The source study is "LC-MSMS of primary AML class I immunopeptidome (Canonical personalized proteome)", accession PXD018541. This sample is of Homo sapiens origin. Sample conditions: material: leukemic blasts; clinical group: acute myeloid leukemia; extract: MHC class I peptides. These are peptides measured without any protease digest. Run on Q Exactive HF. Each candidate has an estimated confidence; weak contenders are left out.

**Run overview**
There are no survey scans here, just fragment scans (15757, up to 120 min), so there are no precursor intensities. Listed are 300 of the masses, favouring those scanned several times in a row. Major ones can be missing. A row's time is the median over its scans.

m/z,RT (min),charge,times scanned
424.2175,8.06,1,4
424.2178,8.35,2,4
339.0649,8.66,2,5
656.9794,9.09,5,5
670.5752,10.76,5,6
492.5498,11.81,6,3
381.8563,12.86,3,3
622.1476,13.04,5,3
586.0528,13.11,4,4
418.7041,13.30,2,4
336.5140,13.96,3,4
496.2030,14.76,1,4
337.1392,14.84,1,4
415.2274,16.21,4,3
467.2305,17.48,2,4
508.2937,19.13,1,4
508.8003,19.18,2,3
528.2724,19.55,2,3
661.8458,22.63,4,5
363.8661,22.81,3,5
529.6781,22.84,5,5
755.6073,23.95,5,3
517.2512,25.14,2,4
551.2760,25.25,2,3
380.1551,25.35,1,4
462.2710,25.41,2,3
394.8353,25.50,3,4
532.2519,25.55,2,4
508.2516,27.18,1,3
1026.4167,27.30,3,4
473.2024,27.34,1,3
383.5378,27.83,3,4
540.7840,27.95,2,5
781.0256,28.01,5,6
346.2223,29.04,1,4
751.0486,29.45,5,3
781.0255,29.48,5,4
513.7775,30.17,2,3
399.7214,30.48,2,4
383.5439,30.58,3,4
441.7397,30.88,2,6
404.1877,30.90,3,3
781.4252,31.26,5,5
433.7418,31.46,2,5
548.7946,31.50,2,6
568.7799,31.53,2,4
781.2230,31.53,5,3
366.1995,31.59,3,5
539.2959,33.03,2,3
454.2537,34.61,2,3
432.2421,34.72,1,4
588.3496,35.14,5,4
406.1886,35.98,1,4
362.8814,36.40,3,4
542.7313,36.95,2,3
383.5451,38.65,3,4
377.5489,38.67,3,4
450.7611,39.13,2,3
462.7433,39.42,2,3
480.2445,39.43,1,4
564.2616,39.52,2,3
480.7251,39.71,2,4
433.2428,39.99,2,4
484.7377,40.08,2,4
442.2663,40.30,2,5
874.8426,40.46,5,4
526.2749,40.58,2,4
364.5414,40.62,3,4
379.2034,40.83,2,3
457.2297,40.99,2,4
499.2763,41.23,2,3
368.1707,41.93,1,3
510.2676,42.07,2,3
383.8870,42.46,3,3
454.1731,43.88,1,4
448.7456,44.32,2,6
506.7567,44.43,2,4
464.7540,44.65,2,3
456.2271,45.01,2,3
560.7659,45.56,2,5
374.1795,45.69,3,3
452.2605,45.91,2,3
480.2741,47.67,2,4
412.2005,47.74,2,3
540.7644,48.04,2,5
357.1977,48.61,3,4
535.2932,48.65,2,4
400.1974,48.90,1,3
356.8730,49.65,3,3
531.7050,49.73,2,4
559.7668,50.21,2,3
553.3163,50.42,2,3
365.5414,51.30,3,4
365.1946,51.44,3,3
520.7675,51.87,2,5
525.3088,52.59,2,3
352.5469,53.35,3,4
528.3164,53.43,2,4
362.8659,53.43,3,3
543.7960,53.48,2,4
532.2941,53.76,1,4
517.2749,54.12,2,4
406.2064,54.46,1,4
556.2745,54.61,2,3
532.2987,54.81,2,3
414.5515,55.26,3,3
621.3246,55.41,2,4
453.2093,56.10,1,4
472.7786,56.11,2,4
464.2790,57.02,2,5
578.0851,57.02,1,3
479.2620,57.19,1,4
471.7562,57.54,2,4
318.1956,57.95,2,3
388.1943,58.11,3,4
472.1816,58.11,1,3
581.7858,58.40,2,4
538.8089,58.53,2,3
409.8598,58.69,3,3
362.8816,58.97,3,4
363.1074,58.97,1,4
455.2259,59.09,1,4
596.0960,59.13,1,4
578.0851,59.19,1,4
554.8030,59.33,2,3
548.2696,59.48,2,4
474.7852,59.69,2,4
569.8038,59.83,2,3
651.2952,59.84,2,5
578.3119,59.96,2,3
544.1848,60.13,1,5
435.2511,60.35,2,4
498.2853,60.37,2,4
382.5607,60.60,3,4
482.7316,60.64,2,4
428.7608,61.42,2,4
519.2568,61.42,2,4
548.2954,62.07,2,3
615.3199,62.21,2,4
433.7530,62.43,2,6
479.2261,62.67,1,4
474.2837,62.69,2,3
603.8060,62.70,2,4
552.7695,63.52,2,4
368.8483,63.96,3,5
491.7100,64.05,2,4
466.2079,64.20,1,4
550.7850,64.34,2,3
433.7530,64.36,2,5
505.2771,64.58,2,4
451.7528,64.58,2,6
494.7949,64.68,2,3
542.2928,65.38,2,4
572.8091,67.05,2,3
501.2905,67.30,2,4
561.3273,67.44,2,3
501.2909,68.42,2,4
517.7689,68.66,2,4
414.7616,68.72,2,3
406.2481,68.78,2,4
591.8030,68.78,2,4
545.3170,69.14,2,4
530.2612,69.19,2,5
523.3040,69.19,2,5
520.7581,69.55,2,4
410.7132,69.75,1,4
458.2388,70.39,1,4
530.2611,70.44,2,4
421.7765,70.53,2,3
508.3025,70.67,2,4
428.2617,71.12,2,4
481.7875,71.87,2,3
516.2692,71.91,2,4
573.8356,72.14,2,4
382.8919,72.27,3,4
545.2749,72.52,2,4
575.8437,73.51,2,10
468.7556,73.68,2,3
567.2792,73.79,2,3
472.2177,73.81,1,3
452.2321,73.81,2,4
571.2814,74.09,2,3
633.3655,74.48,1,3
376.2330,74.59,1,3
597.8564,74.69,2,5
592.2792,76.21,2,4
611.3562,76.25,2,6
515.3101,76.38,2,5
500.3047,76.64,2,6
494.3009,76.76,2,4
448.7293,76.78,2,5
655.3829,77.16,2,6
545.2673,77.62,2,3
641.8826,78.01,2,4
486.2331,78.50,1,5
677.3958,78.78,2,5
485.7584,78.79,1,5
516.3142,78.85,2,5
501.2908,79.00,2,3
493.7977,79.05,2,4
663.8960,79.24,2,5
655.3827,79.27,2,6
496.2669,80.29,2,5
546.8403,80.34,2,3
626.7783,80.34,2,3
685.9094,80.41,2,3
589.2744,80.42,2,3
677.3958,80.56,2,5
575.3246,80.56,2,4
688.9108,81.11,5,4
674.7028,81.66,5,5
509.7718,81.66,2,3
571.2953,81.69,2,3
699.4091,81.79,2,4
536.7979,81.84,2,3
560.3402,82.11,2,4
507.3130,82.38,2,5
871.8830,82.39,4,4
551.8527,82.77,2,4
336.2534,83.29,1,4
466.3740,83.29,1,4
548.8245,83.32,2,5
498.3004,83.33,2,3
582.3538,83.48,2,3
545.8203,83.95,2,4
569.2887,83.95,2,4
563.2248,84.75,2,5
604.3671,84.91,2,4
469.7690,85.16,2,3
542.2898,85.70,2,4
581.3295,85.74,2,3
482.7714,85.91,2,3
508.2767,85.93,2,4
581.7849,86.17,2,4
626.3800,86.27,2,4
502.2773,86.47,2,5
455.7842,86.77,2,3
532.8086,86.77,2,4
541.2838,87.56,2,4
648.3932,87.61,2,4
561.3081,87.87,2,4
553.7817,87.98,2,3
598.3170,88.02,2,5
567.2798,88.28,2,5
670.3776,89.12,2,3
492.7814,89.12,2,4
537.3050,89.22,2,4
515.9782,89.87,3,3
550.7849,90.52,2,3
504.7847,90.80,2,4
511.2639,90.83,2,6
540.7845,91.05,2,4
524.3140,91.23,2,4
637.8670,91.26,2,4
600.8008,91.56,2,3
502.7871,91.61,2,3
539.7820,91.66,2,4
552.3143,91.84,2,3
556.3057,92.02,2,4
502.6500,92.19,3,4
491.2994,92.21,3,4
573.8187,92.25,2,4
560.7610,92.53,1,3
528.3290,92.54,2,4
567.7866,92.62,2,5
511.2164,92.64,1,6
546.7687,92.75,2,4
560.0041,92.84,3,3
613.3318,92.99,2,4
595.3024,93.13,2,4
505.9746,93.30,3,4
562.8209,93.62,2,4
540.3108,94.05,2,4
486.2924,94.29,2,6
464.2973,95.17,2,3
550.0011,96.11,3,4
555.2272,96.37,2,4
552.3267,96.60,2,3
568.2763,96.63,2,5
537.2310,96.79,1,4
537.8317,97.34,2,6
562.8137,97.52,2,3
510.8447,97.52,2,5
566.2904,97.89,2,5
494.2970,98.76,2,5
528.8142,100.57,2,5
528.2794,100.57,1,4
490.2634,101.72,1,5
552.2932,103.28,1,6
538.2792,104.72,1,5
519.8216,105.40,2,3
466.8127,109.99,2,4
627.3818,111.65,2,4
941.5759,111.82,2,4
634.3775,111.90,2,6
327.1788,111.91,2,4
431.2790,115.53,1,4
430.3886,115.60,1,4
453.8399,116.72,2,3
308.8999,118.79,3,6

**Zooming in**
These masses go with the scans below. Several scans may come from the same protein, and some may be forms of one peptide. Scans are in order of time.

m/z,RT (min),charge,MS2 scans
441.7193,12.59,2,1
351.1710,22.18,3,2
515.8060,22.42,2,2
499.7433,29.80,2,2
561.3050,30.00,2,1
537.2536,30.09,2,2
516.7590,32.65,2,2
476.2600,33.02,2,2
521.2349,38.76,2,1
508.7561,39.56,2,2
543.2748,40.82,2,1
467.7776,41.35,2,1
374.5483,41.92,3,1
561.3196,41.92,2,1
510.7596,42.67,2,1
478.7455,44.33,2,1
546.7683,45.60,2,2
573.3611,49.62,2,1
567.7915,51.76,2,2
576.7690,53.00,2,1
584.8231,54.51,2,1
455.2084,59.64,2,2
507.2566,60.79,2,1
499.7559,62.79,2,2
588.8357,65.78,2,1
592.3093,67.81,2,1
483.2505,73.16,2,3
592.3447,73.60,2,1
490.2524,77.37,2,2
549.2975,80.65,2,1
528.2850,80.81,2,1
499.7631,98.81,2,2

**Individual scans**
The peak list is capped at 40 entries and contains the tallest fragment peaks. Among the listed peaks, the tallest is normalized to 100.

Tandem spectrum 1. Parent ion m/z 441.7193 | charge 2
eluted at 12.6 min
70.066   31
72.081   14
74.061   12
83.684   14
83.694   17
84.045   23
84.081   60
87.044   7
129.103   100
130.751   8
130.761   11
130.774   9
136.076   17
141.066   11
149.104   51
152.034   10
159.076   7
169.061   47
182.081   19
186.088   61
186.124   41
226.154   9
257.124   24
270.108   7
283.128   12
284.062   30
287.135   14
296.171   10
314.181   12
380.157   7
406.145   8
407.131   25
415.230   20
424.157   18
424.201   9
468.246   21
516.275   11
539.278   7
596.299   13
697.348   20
Match: GQTGAGKTY (prob. 99%)
From: Kinesin-like protein KIF21B (KIF21B, O75037) (or a close relative)
Annotation:
imm T: 74.061
imm Q-NH3: 84.045
imm K-NH3: 84.081
imm Y: 136.076
b2-NH3+: 169.061
y1+: 182.081
b2+: 186.088
b3-NH3+: 270.108
y2+: 283.128
b3+: 287.135
internal-GAGK: 314.181
y4+: 468.246
y5+: 539.278
y6+: 596.299
y7+: 697.348

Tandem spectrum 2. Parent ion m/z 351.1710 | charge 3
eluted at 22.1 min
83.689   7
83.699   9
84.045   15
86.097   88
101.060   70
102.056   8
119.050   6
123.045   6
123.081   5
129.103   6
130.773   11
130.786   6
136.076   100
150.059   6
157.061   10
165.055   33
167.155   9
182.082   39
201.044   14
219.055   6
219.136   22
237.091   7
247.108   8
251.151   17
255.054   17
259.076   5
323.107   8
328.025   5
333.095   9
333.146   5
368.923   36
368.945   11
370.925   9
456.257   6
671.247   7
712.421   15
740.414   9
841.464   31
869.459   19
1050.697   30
Match: ILHQEGHSM (prob. 90%)
From: U4/U6 small nuclear ribonucleoprotein Prp4 (PRPF4, O43172)
Annotation:
imm E-H2O: 84.045
imm L/I: 86.097
imm E: 102.056
y1+: 150.059
y2+: 237.091
y6-NH3+: 671.247

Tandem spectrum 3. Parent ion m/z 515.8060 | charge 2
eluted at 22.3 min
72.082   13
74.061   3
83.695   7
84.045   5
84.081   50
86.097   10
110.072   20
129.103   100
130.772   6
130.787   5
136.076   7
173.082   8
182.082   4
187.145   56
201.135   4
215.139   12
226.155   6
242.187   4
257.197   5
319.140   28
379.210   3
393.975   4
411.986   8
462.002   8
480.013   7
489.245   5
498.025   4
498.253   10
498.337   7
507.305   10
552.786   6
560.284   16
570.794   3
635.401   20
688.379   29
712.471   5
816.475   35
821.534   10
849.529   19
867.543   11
Match: TLKKAAVHY (prob. 99%)
From: THO complex subunit 4 (ALYREF, Q86V81)
Annotation:
imm V: 72.082
a1+: 74.061
imm K-NH3: 84.081
imm L/I: 86.097
imm H: 110.072
imm Y: 136.076
y1+: 182.082
a2+: 187.145
b2+: 215.139
internal-LK: 242.187
internal-KK: 257.197
y2+: 319.140
internal-AAVH: 379.210
y4+: 489.245
y5+: 560.284
y6+: 688.379
b7+: 712.471
y7+: 816.475
a8+: 821.534
b8+: 849.529

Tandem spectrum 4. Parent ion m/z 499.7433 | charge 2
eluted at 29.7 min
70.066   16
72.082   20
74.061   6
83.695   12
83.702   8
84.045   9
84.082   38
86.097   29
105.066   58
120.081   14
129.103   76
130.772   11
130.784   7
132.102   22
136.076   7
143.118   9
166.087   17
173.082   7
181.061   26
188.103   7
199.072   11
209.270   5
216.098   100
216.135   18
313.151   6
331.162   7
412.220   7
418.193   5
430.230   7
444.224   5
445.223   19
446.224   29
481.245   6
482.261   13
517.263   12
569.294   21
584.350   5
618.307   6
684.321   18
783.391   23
Match: SQVDSKSTF (prob. 99%)
From: Unconventional myosin-IXb (MYO9B, Q13459)
Annotation:
imm V: 72.082
imm T: 74.061
imm Q-NH3: 84.045
imm K-NH3: 84.082
imm F: 120.081
y1+: 166.087
a2+: 188.103
b2-NH3+: 199.072
b2+: 216.098
internal-DSK-H2O: 313.151
internal-DSK: 331.162
internal-DSKS: 418.193
internal-VDSK: 430.230
y4+: 482.261
y5+: 569.294
y6+: 684.321
y7+: 783.391

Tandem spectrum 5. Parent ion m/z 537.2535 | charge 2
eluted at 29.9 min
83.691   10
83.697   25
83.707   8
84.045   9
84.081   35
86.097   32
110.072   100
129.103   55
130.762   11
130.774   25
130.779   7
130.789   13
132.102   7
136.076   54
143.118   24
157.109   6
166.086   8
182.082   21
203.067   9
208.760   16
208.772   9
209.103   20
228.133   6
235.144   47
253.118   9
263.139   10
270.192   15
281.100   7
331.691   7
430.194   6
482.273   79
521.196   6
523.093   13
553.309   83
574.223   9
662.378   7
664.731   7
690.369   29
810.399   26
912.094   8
Match: RLPDAHSDY (prob. 99%)
From: RNA-binding protein 14 (RBM14, Q96PK6)
Annotation:
imm L/I: 86.097
imm H: 110.072
imm Y: 136.076
y1+: 182.082
internal-SD: 203.067
internal-AH: 209.103
b2+: 270.192
b4+: 482.273
y4+: 521.196
b5+: 553.309
y5-H2O+: 574.223
a6+: 662.378
b6+: 690.369

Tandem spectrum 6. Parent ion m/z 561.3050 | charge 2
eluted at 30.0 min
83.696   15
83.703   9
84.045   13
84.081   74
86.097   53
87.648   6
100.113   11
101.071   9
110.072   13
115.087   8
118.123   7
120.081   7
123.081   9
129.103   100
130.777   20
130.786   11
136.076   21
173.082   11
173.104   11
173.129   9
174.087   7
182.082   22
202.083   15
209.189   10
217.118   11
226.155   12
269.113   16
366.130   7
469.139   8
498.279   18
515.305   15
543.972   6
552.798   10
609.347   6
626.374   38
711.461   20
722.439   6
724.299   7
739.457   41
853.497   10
Match: RLNNKINSY (prob. 99%)
From: Midasin (MDN1, Q9NU22)
Annotation:
imm K-NH3: 84.081
imm L/I: 86.097
imm Y: 136.076
y1+: 182.082
y2+: 269.113
y3-NH3+: 366.130
b4+: 498.279
prec-NH3++: 552.798
b5-NH3+: 609.347
b5+: 626.374
a6+: 711.461
b6-NH3+: 722.439
b6+: 739.457
b7+: 853.497

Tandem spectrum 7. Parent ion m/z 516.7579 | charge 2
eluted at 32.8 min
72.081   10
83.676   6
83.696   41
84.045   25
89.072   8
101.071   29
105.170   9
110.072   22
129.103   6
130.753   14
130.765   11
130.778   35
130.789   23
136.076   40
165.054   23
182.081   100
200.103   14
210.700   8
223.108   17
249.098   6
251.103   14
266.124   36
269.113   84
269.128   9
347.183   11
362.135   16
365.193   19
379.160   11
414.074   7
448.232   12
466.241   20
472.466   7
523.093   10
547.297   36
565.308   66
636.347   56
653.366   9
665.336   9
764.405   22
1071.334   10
Match: HQVTVAQSY (prob. 99%)
From: Signal transducing adapter molecule 2 (STAM2, O75886)
Annotation:
imm V: 72.081
imm Q-NH3: 84.045
imm Q: 101.071
imm H: 110.072
imm Y: 136.076
y1+: 182.081
internal-AQ: 200.103
b2-NH3+: 249.098
y2-H2O+: 251.103
b2+: 266.124
y2+: 269.113
b3-H2O+: 347.183
b3+: 365.193
y3-H2O+: 379.160
b4-H2O+: 448.232
b4+: 466.241
b5-H2O+: 547.297
b5+: 565.308
b6+: 636.347
b7+: 764.405

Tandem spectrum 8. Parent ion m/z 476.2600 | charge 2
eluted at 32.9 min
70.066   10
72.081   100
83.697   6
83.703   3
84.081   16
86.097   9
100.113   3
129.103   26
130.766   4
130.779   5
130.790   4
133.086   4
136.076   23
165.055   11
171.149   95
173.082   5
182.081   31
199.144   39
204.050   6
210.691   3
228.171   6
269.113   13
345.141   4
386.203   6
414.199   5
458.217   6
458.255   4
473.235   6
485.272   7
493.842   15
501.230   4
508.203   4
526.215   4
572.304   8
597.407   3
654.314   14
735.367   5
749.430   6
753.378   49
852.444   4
Match: VVVKAGESY (prob. 99%)
From: SH2 domain-containing protein 3C (SH2D3C, Q8N5H7)
Annotation:
imm V: 72.081
imm K-NH3: 84.081
imm Y: 136.076
a2+: 171.149
y1+: 182.081
b2+: 199.144
internal-VK: 228.171
y2+: 269.113
internal-AGES: 345.141
internal-KAGE: 386.203
y5-H2O+: 508.203
y5+: 526.215
y6+: 654.314
y7-H2O+: 735.367
y7+: 753.378
y8+: 852.444

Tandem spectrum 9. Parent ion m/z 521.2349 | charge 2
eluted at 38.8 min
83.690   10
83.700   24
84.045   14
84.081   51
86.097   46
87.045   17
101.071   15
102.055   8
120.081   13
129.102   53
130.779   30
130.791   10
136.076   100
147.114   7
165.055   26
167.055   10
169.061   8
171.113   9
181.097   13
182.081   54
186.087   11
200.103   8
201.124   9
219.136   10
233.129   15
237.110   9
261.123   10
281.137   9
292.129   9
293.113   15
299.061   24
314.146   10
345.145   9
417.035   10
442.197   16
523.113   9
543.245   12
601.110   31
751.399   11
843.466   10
Match: GQQGQTPYY (prob. 99%)
From: AT-rich interactive domain-containing protein 1A (ARID1A, O14497)
Annotation:
imm Q-NH3: 84.045
imm Q: 101.071
imm Y: 136.076
b2-NH3+: 169.061
y1+: 182.081
b2+: 186.087
b3+: 314.146
y2+: 345.145
y3+: 442.197
y4+: 543.245

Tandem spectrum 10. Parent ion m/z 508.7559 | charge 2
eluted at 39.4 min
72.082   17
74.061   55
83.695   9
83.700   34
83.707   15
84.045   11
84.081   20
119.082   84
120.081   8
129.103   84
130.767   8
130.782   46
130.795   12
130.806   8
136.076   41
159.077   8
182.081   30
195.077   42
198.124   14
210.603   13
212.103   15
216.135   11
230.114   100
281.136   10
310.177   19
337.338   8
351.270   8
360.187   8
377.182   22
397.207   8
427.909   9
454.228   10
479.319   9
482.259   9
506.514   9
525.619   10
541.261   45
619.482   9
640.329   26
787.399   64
Match: TQFVSGSKY (prob. 99%)
From: Activating transcription factor 7-interacting protein 1 (ATF7IP, Q6VMQ6)
Annotation:
imm V: 72.082
a1+: 74.061
imm Q-NH3: 84.045
imm K-NH3: 84.081
imm F: 120.081
imm Y: 136.076
y1+: 182.081
internal-SK-H2O: 198.124
b2-H2O+: 212.103
internal-SK: 216.135
b2+: 230.114
y2+: 310.177
internal-SGSK: 360.187
b3+: 377.182
y3+: 397.207
y4+: 454.228
y5+: 541.261
y6+: 640.329
y7+: 787.399

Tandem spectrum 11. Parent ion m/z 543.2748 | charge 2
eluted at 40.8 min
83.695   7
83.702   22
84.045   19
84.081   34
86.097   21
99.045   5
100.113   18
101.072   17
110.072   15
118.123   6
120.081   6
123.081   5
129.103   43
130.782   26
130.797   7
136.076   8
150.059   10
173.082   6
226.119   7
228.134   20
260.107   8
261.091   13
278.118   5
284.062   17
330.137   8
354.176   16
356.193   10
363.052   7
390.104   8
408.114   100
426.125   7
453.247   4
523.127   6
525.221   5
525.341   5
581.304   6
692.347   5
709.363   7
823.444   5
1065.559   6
Match: VQQPQQVQM (prob. 90%)
From: AT-rich interactive domain-containing protein 2 (ARID2, Q68CP9)
Annotation:
imm Q-NH3: 84.045
imm Q: 101.072
y1+: 150.059
b2+: 228.134
y2-H2O+: 260.107
y2-NH3+: 261.091
y2+: 278.118
b3+: 356.193
b4+: 453.247
b5+: 581.304
b6+: 709.363

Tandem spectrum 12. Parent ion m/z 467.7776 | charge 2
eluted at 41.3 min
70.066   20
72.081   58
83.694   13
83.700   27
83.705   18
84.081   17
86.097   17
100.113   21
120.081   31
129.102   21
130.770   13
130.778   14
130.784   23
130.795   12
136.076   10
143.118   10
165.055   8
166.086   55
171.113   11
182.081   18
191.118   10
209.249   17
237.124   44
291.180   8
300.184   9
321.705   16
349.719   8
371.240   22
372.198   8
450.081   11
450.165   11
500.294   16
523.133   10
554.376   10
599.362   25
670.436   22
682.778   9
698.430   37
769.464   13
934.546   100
Match: SQRKVVAF (prob. 99%)
From: Queuosine-tRNA galactosyltransferase (B3GNTL1, Q67FW5)
Annotation:
imm V: 72.081
imm K-NH3: 84.081
imm F: 120.081
y1+: 166.086
y2+: 237.124
b5-H2O++: 291.180
b5++: 300.184
b6++: 349.719
b3+: 372.198
b4+: 500.294
b5+: 599.362
a6+: 670.436
b6+: 698.430
b7+: 769.464
prec+: 934.546

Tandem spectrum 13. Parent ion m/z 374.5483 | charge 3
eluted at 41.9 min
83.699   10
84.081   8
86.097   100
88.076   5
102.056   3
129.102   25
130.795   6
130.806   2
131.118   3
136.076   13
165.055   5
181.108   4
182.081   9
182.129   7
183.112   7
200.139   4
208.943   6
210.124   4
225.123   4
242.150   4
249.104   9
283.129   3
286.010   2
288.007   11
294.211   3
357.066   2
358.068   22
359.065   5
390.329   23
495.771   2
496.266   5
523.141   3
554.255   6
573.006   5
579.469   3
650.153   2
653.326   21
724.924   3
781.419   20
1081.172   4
Match: IQVKVRDTY (prob. 99%)
From: Transcription elongation factor SPT5 (SUPT5H, O00267)
Annotation:
imm K-NH3: 84.081
imm L/I: 86.097
imm Y: 136.076
y1+: 182.081
b2-NH3+: 225.123
b2+: 242.150
y2+: 283.129
y8-H2O++: 495.771
y8-NH3++: 496.266
y4+: 554.255
y5+: 653.326
y6+: 781.419

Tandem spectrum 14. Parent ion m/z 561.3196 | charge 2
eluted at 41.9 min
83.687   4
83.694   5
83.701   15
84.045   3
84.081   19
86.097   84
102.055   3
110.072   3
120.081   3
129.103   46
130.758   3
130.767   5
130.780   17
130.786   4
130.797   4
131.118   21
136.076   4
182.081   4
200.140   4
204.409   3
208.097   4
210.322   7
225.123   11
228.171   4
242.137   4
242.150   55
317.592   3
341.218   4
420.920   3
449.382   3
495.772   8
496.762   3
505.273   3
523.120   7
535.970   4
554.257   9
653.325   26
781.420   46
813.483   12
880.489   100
The same neutral mass as scan 13, in a different charge state and at about the same time. The peaks in common include that scan's b2+, y1+, y4+, y5+ and y6+.
Match: IQVKVRDTY (prob. 99%)
From: Transcription elongation factor SPT5 (SUPT5H, O00267)
Annotation:
imm Q-NH3: 84.045
imm K-NH3: 84.081
imm L/I: 86.097
imm Y: 136.076
y1+: 182.081
b2-NH3+: 225.123
internal-VK: 228.171
b2+: 242.150
b3+: 341.218
y8-H2O++: 495.772
y4+: 554.257
y5+: 653.325
y6+: 781.420
y7+: 880.489

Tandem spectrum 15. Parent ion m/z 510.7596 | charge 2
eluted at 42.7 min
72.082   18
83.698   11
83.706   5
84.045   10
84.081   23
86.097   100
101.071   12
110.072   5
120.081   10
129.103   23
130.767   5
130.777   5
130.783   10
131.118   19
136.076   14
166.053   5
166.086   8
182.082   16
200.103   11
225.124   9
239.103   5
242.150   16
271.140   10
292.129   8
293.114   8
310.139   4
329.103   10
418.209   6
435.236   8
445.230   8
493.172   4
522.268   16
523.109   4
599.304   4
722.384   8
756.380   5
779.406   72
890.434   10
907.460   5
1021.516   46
Match: AQAAQQLQY (prob. 99%)
From: Toll-interacting protein (TOLLIP, Q9H0E2)
Annotation:
imm Q-NH3: 84.045
imm L/I: 86.097
imm Q: 101.071
imm Y: 136.076
y1+: 182.082
b2+: 200.103
b3+: 271.140
y2-H2O+: 292.129
y2-NH3+: 293.114
y2+: 310.139

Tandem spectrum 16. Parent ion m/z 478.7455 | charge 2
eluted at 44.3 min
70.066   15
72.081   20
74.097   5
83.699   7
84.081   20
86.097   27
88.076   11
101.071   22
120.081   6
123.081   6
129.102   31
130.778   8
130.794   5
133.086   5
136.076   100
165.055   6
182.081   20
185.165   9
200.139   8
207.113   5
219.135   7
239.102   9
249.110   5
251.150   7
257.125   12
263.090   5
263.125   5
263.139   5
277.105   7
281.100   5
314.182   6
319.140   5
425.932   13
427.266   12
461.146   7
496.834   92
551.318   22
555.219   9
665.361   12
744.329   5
Match: GAYNAKIGY (prob. 85%) or something unlisted (prob. 15%)
From: Actin-related protein 6 (ACTR6, Q9GZN1)
Annotation:
imm K-NH3: 84.081
imm L/I: 86.097
a2+: 101.071
imm Y: 136.076
y1+: 182.081
y2+: 239.102
internal-NAK: 314.182
internal-NAKI: 427.266
y5+: 551.318
y6+: 665.361

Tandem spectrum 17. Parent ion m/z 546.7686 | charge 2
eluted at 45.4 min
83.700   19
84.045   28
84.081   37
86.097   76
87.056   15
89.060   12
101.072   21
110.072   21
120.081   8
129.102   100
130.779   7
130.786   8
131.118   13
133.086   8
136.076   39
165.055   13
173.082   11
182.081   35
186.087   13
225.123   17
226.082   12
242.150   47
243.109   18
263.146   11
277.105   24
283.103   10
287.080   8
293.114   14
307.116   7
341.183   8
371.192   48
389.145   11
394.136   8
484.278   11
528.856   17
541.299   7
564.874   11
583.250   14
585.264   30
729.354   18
Match: IQELGQNQY (prob. 99%)
From: DNA topoisomerase 2-beta (TOP2B, Q02880)
Annotation:
imm E-H2O: 84.045
imm L/I: 86.097
imm N: 87.056
imm Q: 101.072
imm Y: 136.076
y1+: 182.081
b2-NH3+: 225.123
b2+: 242.150
y2-NH3+: 293.114
b3+: 371.192
b4+: 484.278
b5+: 541.299

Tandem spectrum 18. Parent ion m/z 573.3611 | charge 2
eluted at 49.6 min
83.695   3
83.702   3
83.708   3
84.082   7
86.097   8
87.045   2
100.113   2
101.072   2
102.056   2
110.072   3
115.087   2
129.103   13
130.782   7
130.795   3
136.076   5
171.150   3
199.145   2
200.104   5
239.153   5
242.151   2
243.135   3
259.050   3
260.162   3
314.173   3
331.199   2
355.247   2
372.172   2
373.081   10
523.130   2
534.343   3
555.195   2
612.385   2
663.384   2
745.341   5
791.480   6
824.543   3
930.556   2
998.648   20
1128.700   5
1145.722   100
Match: VVRKEVIRF (prob. 90%)
From: Sorting nexin-1 (SNX1, Q13596)
Annotation:
imm K-NH3: 84.082
imm L/I: 86.097
imm E: 102.056
a2+: 171.150
b2+: 199.145
b3+: 355.247
y4+: 534.343
b5+: 612.385
y5+: 663.384
y6+: 791.480
b7+: 824.543
y7-NH3+: 930.556
prec+: 1145.722

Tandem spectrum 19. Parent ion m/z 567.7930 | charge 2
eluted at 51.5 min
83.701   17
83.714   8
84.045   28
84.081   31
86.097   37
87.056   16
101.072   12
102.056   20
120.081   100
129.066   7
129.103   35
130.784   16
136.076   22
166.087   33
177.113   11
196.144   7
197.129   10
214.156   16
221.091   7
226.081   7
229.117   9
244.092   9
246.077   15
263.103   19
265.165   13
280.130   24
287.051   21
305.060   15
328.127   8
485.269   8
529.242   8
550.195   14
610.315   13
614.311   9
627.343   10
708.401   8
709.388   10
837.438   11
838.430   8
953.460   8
Match: QIKQEVENF (prob. 90%)
From: La-related protein 1 (LARP1, Q6PKG0)
Annotation:
imm E-H2O: 84.045
imm K-NH3: 84.081
imm L/I: 86.097
imm N: 87.056
a1+: 101.072
imm E: 102.056
imm F: 120.081
y1+: 166.087
a2+: 214.156
internal-EN-H2O: 226.081
internal-EV: 229.117
internal-EN: 244.092
y2-NH3+: 263.103
y2+: 280.130
internal-KQEV: 485.269
b5-NH3+: 610.315
b5+: 627.343
b6-H2O+: 708.401
b6-NH3+: 709.388
b7-H2O+: 837.438
b7-NH3+: 838.430

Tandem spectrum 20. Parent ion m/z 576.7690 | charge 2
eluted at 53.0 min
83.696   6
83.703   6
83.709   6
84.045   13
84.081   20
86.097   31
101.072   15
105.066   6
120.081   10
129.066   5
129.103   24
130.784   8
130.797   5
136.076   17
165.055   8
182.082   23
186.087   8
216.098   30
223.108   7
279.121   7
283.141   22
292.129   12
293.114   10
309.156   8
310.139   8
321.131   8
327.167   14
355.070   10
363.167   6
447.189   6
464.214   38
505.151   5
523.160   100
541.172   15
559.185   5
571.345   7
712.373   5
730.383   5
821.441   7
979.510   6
Match: SQFPTQPGQY (prob. 95%)
From: Zinc finger MIZ domain-containing protein 1 (ZMIZ1, Q9ULJ6)
Annotation:
imm Q-NH3: 84.045
imm Q: 101.072
imm F: 120.081
imm Y: 136.076
y1+: 182.082
b2+: 216.098
internal-QPG: 283.141
y2-H2O+: 292.129
y2-NH3+: 293.114
internal-PTQ-H2O: 309.156
y2+: 310.139
internal-PTQ: 327.167
b3+: 363.167
y4-NH3+: 447.189
y4+: 464.214

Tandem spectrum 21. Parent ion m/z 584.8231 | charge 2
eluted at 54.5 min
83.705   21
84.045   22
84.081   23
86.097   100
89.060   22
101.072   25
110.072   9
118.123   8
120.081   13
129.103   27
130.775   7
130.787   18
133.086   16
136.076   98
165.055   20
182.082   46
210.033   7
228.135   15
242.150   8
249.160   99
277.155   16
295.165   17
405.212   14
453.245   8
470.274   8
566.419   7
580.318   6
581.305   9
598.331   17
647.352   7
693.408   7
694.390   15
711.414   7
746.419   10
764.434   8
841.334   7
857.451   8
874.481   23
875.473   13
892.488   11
Match: YIQKNVQLY (prob. 99%)
From: Proteasome subunit beta type-2 (PSMB2, P49721)
Annotation:
imm Q-NH3: 84.045
imm K-NH3: 84.081
imm L/I: 86.097
imm Q: 101.072
imm Y: 136.076
y1+: 182.082
internal-VQ: 228.135
internal-IQ: 242.150
a2+: 249.160
b2+: 277.155
y2+: 295.165
b3+: 405.212
internal-QKNV: 470.274
b5+: 647.352
b6+: 746.419
y6+: 764.434
b7-NH3+: 857.451
b7+: 874.481
y7-NH3+: 875.473
y7+: 892.488

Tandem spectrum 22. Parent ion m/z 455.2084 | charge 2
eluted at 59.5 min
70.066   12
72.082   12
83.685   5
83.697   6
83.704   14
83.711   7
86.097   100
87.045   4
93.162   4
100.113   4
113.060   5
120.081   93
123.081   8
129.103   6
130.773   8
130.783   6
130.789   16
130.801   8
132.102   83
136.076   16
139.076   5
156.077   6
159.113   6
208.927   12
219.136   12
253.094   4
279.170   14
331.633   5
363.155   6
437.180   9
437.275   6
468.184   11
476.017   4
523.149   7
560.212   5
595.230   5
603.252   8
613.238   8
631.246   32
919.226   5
Match: unknown

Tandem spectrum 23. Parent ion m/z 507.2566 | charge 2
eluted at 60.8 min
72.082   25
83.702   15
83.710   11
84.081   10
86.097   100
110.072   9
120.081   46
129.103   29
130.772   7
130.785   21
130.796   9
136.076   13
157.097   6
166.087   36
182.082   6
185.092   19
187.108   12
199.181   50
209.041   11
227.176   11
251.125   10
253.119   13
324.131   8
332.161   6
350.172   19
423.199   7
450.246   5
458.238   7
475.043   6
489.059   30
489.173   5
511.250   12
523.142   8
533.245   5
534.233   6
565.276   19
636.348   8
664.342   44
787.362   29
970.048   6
Match: IQHADVPSF (prob. 99%)
From: Tubulin--tyrosine ligase-like protein 12 (TTLL12, Q14166)
Annotation:
imm V: 72.082
imm L/I: 86.097
imm H: 110.072
imm F: 120.081
internal-PS-CO: 157.097
y1+: 166.087
internal-PS: 185.092
y2+: 253.119
internal-HAD: 324.131
y3-H2O+: 332.161
y3+: 350.172
internal-HADV: 423.199
b4+: 450.246
b5+: 565.276
a6+: 636.348
b6+: 664.342

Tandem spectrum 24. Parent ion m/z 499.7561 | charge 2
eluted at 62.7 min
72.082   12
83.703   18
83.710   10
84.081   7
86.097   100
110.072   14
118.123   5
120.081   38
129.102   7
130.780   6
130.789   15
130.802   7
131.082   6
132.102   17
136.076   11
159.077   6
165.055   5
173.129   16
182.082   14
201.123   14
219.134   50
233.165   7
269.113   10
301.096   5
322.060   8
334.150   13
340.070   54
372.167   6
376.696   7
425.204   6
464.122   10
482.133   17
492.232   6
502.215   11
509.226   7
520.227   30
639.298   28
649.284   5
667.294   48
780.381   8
Match: SAHSHFISL (prob. 99%)
From: AT-rich interactive domain-containing protein 2 (ARID2, Q68CP9)
Annotation:
imm L/I: 86.097
imm H: 110.072
imm F: 120.081
a2+: 131.082
y1+: 132.102
b2+: 159.077
y2-H2O+: 201.123
y2+: 219.134
b6++: 334.150
internal-SHF: 372.167
b8-H2O++: 425.204
a5+: 492.232
b5-H2O+: 502.215
internal-HSHF: 509.226
b5+: 520.227
a6+: 639.298
b6-H2O+: 649.284
b6+: 667.294
b7+: 780.381

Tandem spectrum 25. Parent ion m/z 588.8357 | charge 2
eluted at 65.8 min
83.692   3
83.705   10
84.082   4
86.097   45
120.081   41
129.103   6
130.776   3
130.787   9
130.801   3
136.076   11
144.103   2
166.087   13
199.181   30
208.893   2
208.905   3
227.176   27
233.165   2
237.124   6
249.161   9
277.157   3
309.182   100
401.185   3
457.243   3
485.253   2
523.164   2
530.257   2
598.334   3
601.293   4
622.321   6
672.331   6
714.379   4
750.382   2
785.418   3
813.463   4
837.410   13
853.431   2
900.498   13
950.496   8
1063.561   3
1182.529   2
Match: ILISQGKEAAF (prob. 99%)
From: E3 ubiquitin-protein ligase HERC2 (HERC2, O95714)
Annotation:
imm K-NH3: 84.082
imm L/I: 86.097
imm F: 120.081
y1+: 166.087
a2+: 199.181
b2+: 227.176
y2+: 237.124
y6+: 622.321
y7+: 750.382
y8+: 837.410
y9+: 950.496

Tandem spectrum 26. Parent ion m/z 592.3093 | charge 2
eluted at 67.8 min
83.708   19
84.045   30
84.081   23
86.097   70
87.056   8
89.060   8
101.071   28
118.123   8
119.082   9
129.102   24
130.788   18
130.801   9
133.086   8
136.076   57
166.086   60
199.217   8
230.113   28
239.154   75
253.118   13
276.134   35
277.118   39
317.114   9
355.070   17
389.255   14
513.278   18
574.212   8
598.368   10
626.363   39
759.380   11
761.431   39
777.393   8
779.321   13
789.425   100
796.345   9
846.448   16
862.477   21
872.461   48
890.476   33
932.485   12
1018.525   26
Match: IQRDLYTQF (prob. 99%)
From: Helicase ARIP4 (RAD54L2, Q9Y4B4)
Annotation:
imm Q-NH3: 84.045
imm L/I: 86.097
imm Q: 101.071
imm Y: 136.076
y1+: 166.086
internal-TQ: 230.113
y2-H2O+: 276.134
y2-NH3+: 277.118
b4+: 513.278
a5+: 598.368
b5+: 626.363
a6+: 761.431
b6+: 789.425
a7+: 862.477
b7-H2O+: 872.461
b7+: 890.476
b8+: 1018.525

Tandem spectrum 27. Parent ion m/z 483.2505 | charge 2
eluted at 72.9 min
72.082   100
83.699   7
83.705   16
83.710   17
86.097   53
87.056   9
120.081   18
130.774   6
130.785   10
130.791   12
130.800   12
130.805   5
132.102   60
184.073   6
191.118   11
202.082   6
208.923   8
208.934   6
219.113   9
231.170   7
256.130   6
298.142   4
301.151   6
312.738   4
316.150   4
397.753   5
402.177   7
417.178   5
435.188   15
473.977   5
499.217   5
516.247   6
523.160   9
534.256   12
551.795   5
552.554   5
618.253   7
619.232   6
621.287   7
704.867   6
Match: FASEVSNVL (prob. 99%)
From: Signal transducing adapter molecule 1 (STAM, Q92783)
Annotation:
imm V: 72.082
imm L/I: 86.097
imm N: 87.056
imm F: 120.081
y1+: 132.102
internal-SN-H2O: 184.073
a2+: 191.118
internal-SN: 202.082
b2+: 219.113
y2+: 231.170
internal-SEV-H2O: 298.142
internal-VSN: 301.151
internal-SEV: 316.150
b4-H2O+: 417.178
b4+: 435.188
b5-H2O+: 516.247
b5+: 534.256
b6+: 621.287

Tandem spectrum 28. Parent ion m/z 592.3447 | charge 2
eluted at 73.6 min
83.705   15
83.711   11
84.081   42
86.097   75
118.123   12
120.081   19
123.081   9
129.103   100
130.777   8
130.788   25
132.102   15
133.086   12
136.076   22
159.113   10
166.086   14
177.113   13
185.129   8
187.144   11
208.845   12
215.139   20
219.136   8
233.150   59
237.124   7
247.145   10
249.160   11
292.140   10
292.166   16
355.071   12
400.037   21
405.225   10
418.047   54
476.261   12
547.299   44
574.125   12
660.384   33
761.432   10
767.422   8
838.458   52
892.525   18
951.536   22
Match: KYPGHLAAITL (prob. 99%)
From: Actin-related protein 5 (ACTR5, Q9H9F9)
Annotation:
imm K-NH3: 84.081
imm L/I: 86.097
y1+: 132.102
imm Y: 136.076
y2-H2O+: 215.139
y2+: 233.150
internal-PGH: 292.140
b2+: 292.166
internal-PGHL: 405.225
internal-PGHLA: 476.261
internal-PGHLAA: 547.299
b7+: 767.422
b8+: 838.458
y9+: 892.525
b9+: 951.536

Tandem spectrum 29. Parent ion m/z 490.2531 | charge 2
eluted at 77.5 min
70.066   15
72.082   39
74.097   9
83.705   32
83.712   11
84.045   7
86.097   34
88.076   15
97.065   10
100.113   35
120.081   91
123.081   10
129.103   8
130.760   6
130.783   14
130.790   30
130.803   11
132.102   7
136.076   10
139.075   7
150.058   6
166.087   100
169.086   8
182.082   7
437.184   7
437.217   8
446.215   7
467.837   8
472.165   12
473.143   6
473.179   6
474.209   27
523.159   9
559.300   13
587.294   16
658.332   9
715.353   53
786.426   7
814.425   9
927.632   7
Match: [Gln->pyro-Glu]-QQPHIAGVF (prob. 98%)
From: Pumilio homolog 2 (PUM2, Q8TB72)
Annotation:
imm P: 70.066
imm V: 72.082
a1+: 84.045
imm L/I: 86.097
imm F: 120.081
y1+: 166.087
a4+: 446.215
b4+: 474.209
a5+: 559.300
b5+: 587.294
b6+: 658.332
b7+: 715.353
a8+: 786.426
b8+: 814.425

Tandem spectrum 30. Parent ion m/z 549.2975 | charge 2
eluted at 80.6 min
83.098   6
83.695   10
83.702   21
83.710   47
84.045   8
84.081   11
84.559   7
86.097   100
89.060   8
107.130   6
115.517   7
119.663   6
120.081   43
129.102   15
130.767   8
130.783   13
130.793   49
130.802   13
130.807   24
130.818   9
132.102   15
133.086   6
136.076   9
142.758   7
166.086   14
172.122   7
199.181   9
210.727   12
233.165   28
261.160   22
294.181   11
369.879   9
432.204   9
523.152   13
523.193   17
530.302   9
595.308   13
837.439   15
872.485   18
Match: LFIEATEKF (prob. 80%) or something unlisted (prob. 20%)
From: Unconventional myosin-IXb (MYO9B, Q13459), if the peptide is right
Annotation:
imm E-H2O: 84.045
imm K-NH3: 84.081
imm L/I: 86.097
imm F: 120.081
y1+: 166.086
a2+: 233.165
b2+: 261.160
y2+: 294.181
y5+: 595.308
y7+: 837.439

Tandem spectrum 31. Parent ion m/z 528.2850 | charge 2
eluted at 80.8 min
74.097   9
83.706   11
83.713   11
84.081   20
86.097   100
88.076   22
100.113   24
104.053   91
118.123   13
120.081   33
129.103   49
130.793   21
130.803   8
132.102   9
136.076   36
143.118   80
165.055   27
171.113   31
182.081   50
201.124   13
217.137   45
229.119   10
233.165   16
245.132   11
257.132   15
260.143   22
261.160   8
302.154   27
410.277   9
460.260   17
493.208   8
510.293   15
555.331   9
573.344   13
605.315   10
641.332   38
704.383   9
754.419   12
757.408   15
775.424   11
Match: GLMIMKTVY (prob. 99%)
From: Receptor-interacting serine/threonine-protein kinase 1 (RIPK1, Q13546)
Annotation:
imm K-NH3: 84.081
imm L/I: 86.097
imm M: 104.053
imm Y: 136.076
a2+: 143.118
b2+: 171.113
y1+: 182.081
internal-TV: 201.124
internal-LM-CO: 217.137
internal-LM: 245.132
internal-MK: 260.143
b3+: 302.154
internal-MKTV: 460.260
y4+: 510.293
y5+: 641.332
y6+: 754.419
b7-H2O+: 757.408
b7+: 775.424

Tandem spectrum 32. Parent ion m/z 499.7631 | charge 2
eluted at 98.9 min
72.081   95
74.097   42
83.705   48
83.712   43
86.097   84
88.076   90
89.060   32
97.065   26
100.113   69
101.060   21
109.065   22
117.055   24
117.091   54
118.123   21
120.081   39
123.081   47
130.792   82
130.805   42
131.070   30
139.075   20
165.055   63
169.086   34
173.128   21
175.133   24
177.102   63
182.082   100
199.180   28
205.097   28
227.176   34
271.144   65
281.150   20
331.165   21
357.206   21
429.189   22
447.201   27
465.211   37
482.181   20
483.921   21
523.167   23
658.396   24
Match: GFADIITVY (prob. 45%) or something unlisted (prob. 55%)
From: Protein arginine N-methyltransferase 2 (PRMT2, P55345), if the peptide is right
Annotation:
imm V: 72.081
imm L/I: 86.097
imm F: 120.081
a2+: 177.102
y1+: 182.082
b2+: 205.097
y2+: 281.150

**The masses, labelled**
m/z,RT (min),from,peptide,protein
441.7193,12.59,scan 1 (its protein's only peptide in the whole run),GQTGAGKTY,KIF21B (or a close relative) (rests on one peptide)
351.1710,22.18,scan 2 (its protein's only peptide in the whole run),ILHQEGHSM,PRPF4 (rests on one peptide)
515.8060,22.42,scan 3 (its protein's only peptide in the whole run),TLKKAAVHY,ALYREF (rests on one peptide)
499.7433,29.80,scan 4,SQVDSKSTF,MYO9B
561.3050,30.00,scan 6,RLNNKINSY,MDN1
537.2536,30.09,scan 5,RLPDAHSDY,RBM14
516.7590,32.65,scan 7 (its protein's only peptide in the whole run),HQVTVAQSY,STAM2 (rests on one peptide)
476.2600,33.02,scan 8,VVVKAGESY,SH2D3C
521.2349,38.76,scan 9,GQQGQTPYY,ARID1A
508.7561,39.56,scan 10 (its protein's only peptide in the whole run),TQFVSGSKY,ATF7IP (rests on one peptide)
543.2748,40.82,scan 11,VQQPQQVQM,ARID2
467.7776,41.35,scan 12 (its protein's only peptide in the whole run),SQRKVVAF,B3GNTL1 (rests on one peptide)
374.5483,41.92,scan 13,IQVKVRDTY,SUPT5H
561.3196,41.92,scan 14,IQVKVRDTY,SUPT5H
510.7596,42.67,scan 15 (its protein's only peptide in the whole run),AQAAQQLQY,TOLLIP (rests on one peptide)
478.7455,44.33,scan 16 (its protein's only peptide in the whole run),GAYNAKIGY,ACTR6 (rests on one peptide)
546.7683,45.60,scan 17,IQELGQNQY,TOP2B
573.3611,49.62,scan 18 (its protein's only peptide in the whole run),VVRKEVIRF,SNX1 (rests on one peptide)
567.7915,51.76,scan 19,QIKQEVENF,LARP1
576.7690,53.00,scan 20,SQFPTQPGQY,ZMIZ1
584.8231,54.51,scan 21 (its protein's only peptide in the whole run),YIQKNVQLY,PSMB2 (rests on one peptide)
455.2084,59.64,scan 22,no label,-
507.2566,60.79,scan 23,IQHADVPSF,TTLL12
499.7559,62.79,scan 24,SAHSHFISL,ARID2
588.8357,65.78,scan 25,ILISQGKEAAF,HERC2
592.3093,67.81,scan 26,IQRDLYTQF,RAD54L2
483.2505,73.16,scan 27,FASEVSNVL,STAM
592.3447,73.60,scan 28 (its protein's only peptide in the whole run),KYPGHLAAITL,ACTR5 (rests on one peptide)
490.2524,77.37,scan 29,[Gln->pyro-Glu]-QQPHIAGVF,PUM2
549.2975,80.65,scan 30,LFIEATEKF (uncertain),"MYO9B, if the peptide is right"
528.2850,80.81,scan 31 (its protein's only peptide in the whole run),GLMIMKTVY,RIPK1 (rests on one peptide)
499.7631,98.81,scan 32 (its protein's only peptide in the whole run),GFADIITVY (only a guess),"PRMT2, if the peptide is right (rests on one peptide)"

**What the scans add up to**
- Scans 11 and 24: 2 peptides of AT-rich interactive domain-containing protein 2 (ARID2, Q68CP9). These scans cover residues 319-327 and 1030-1038 of its 1835 residues.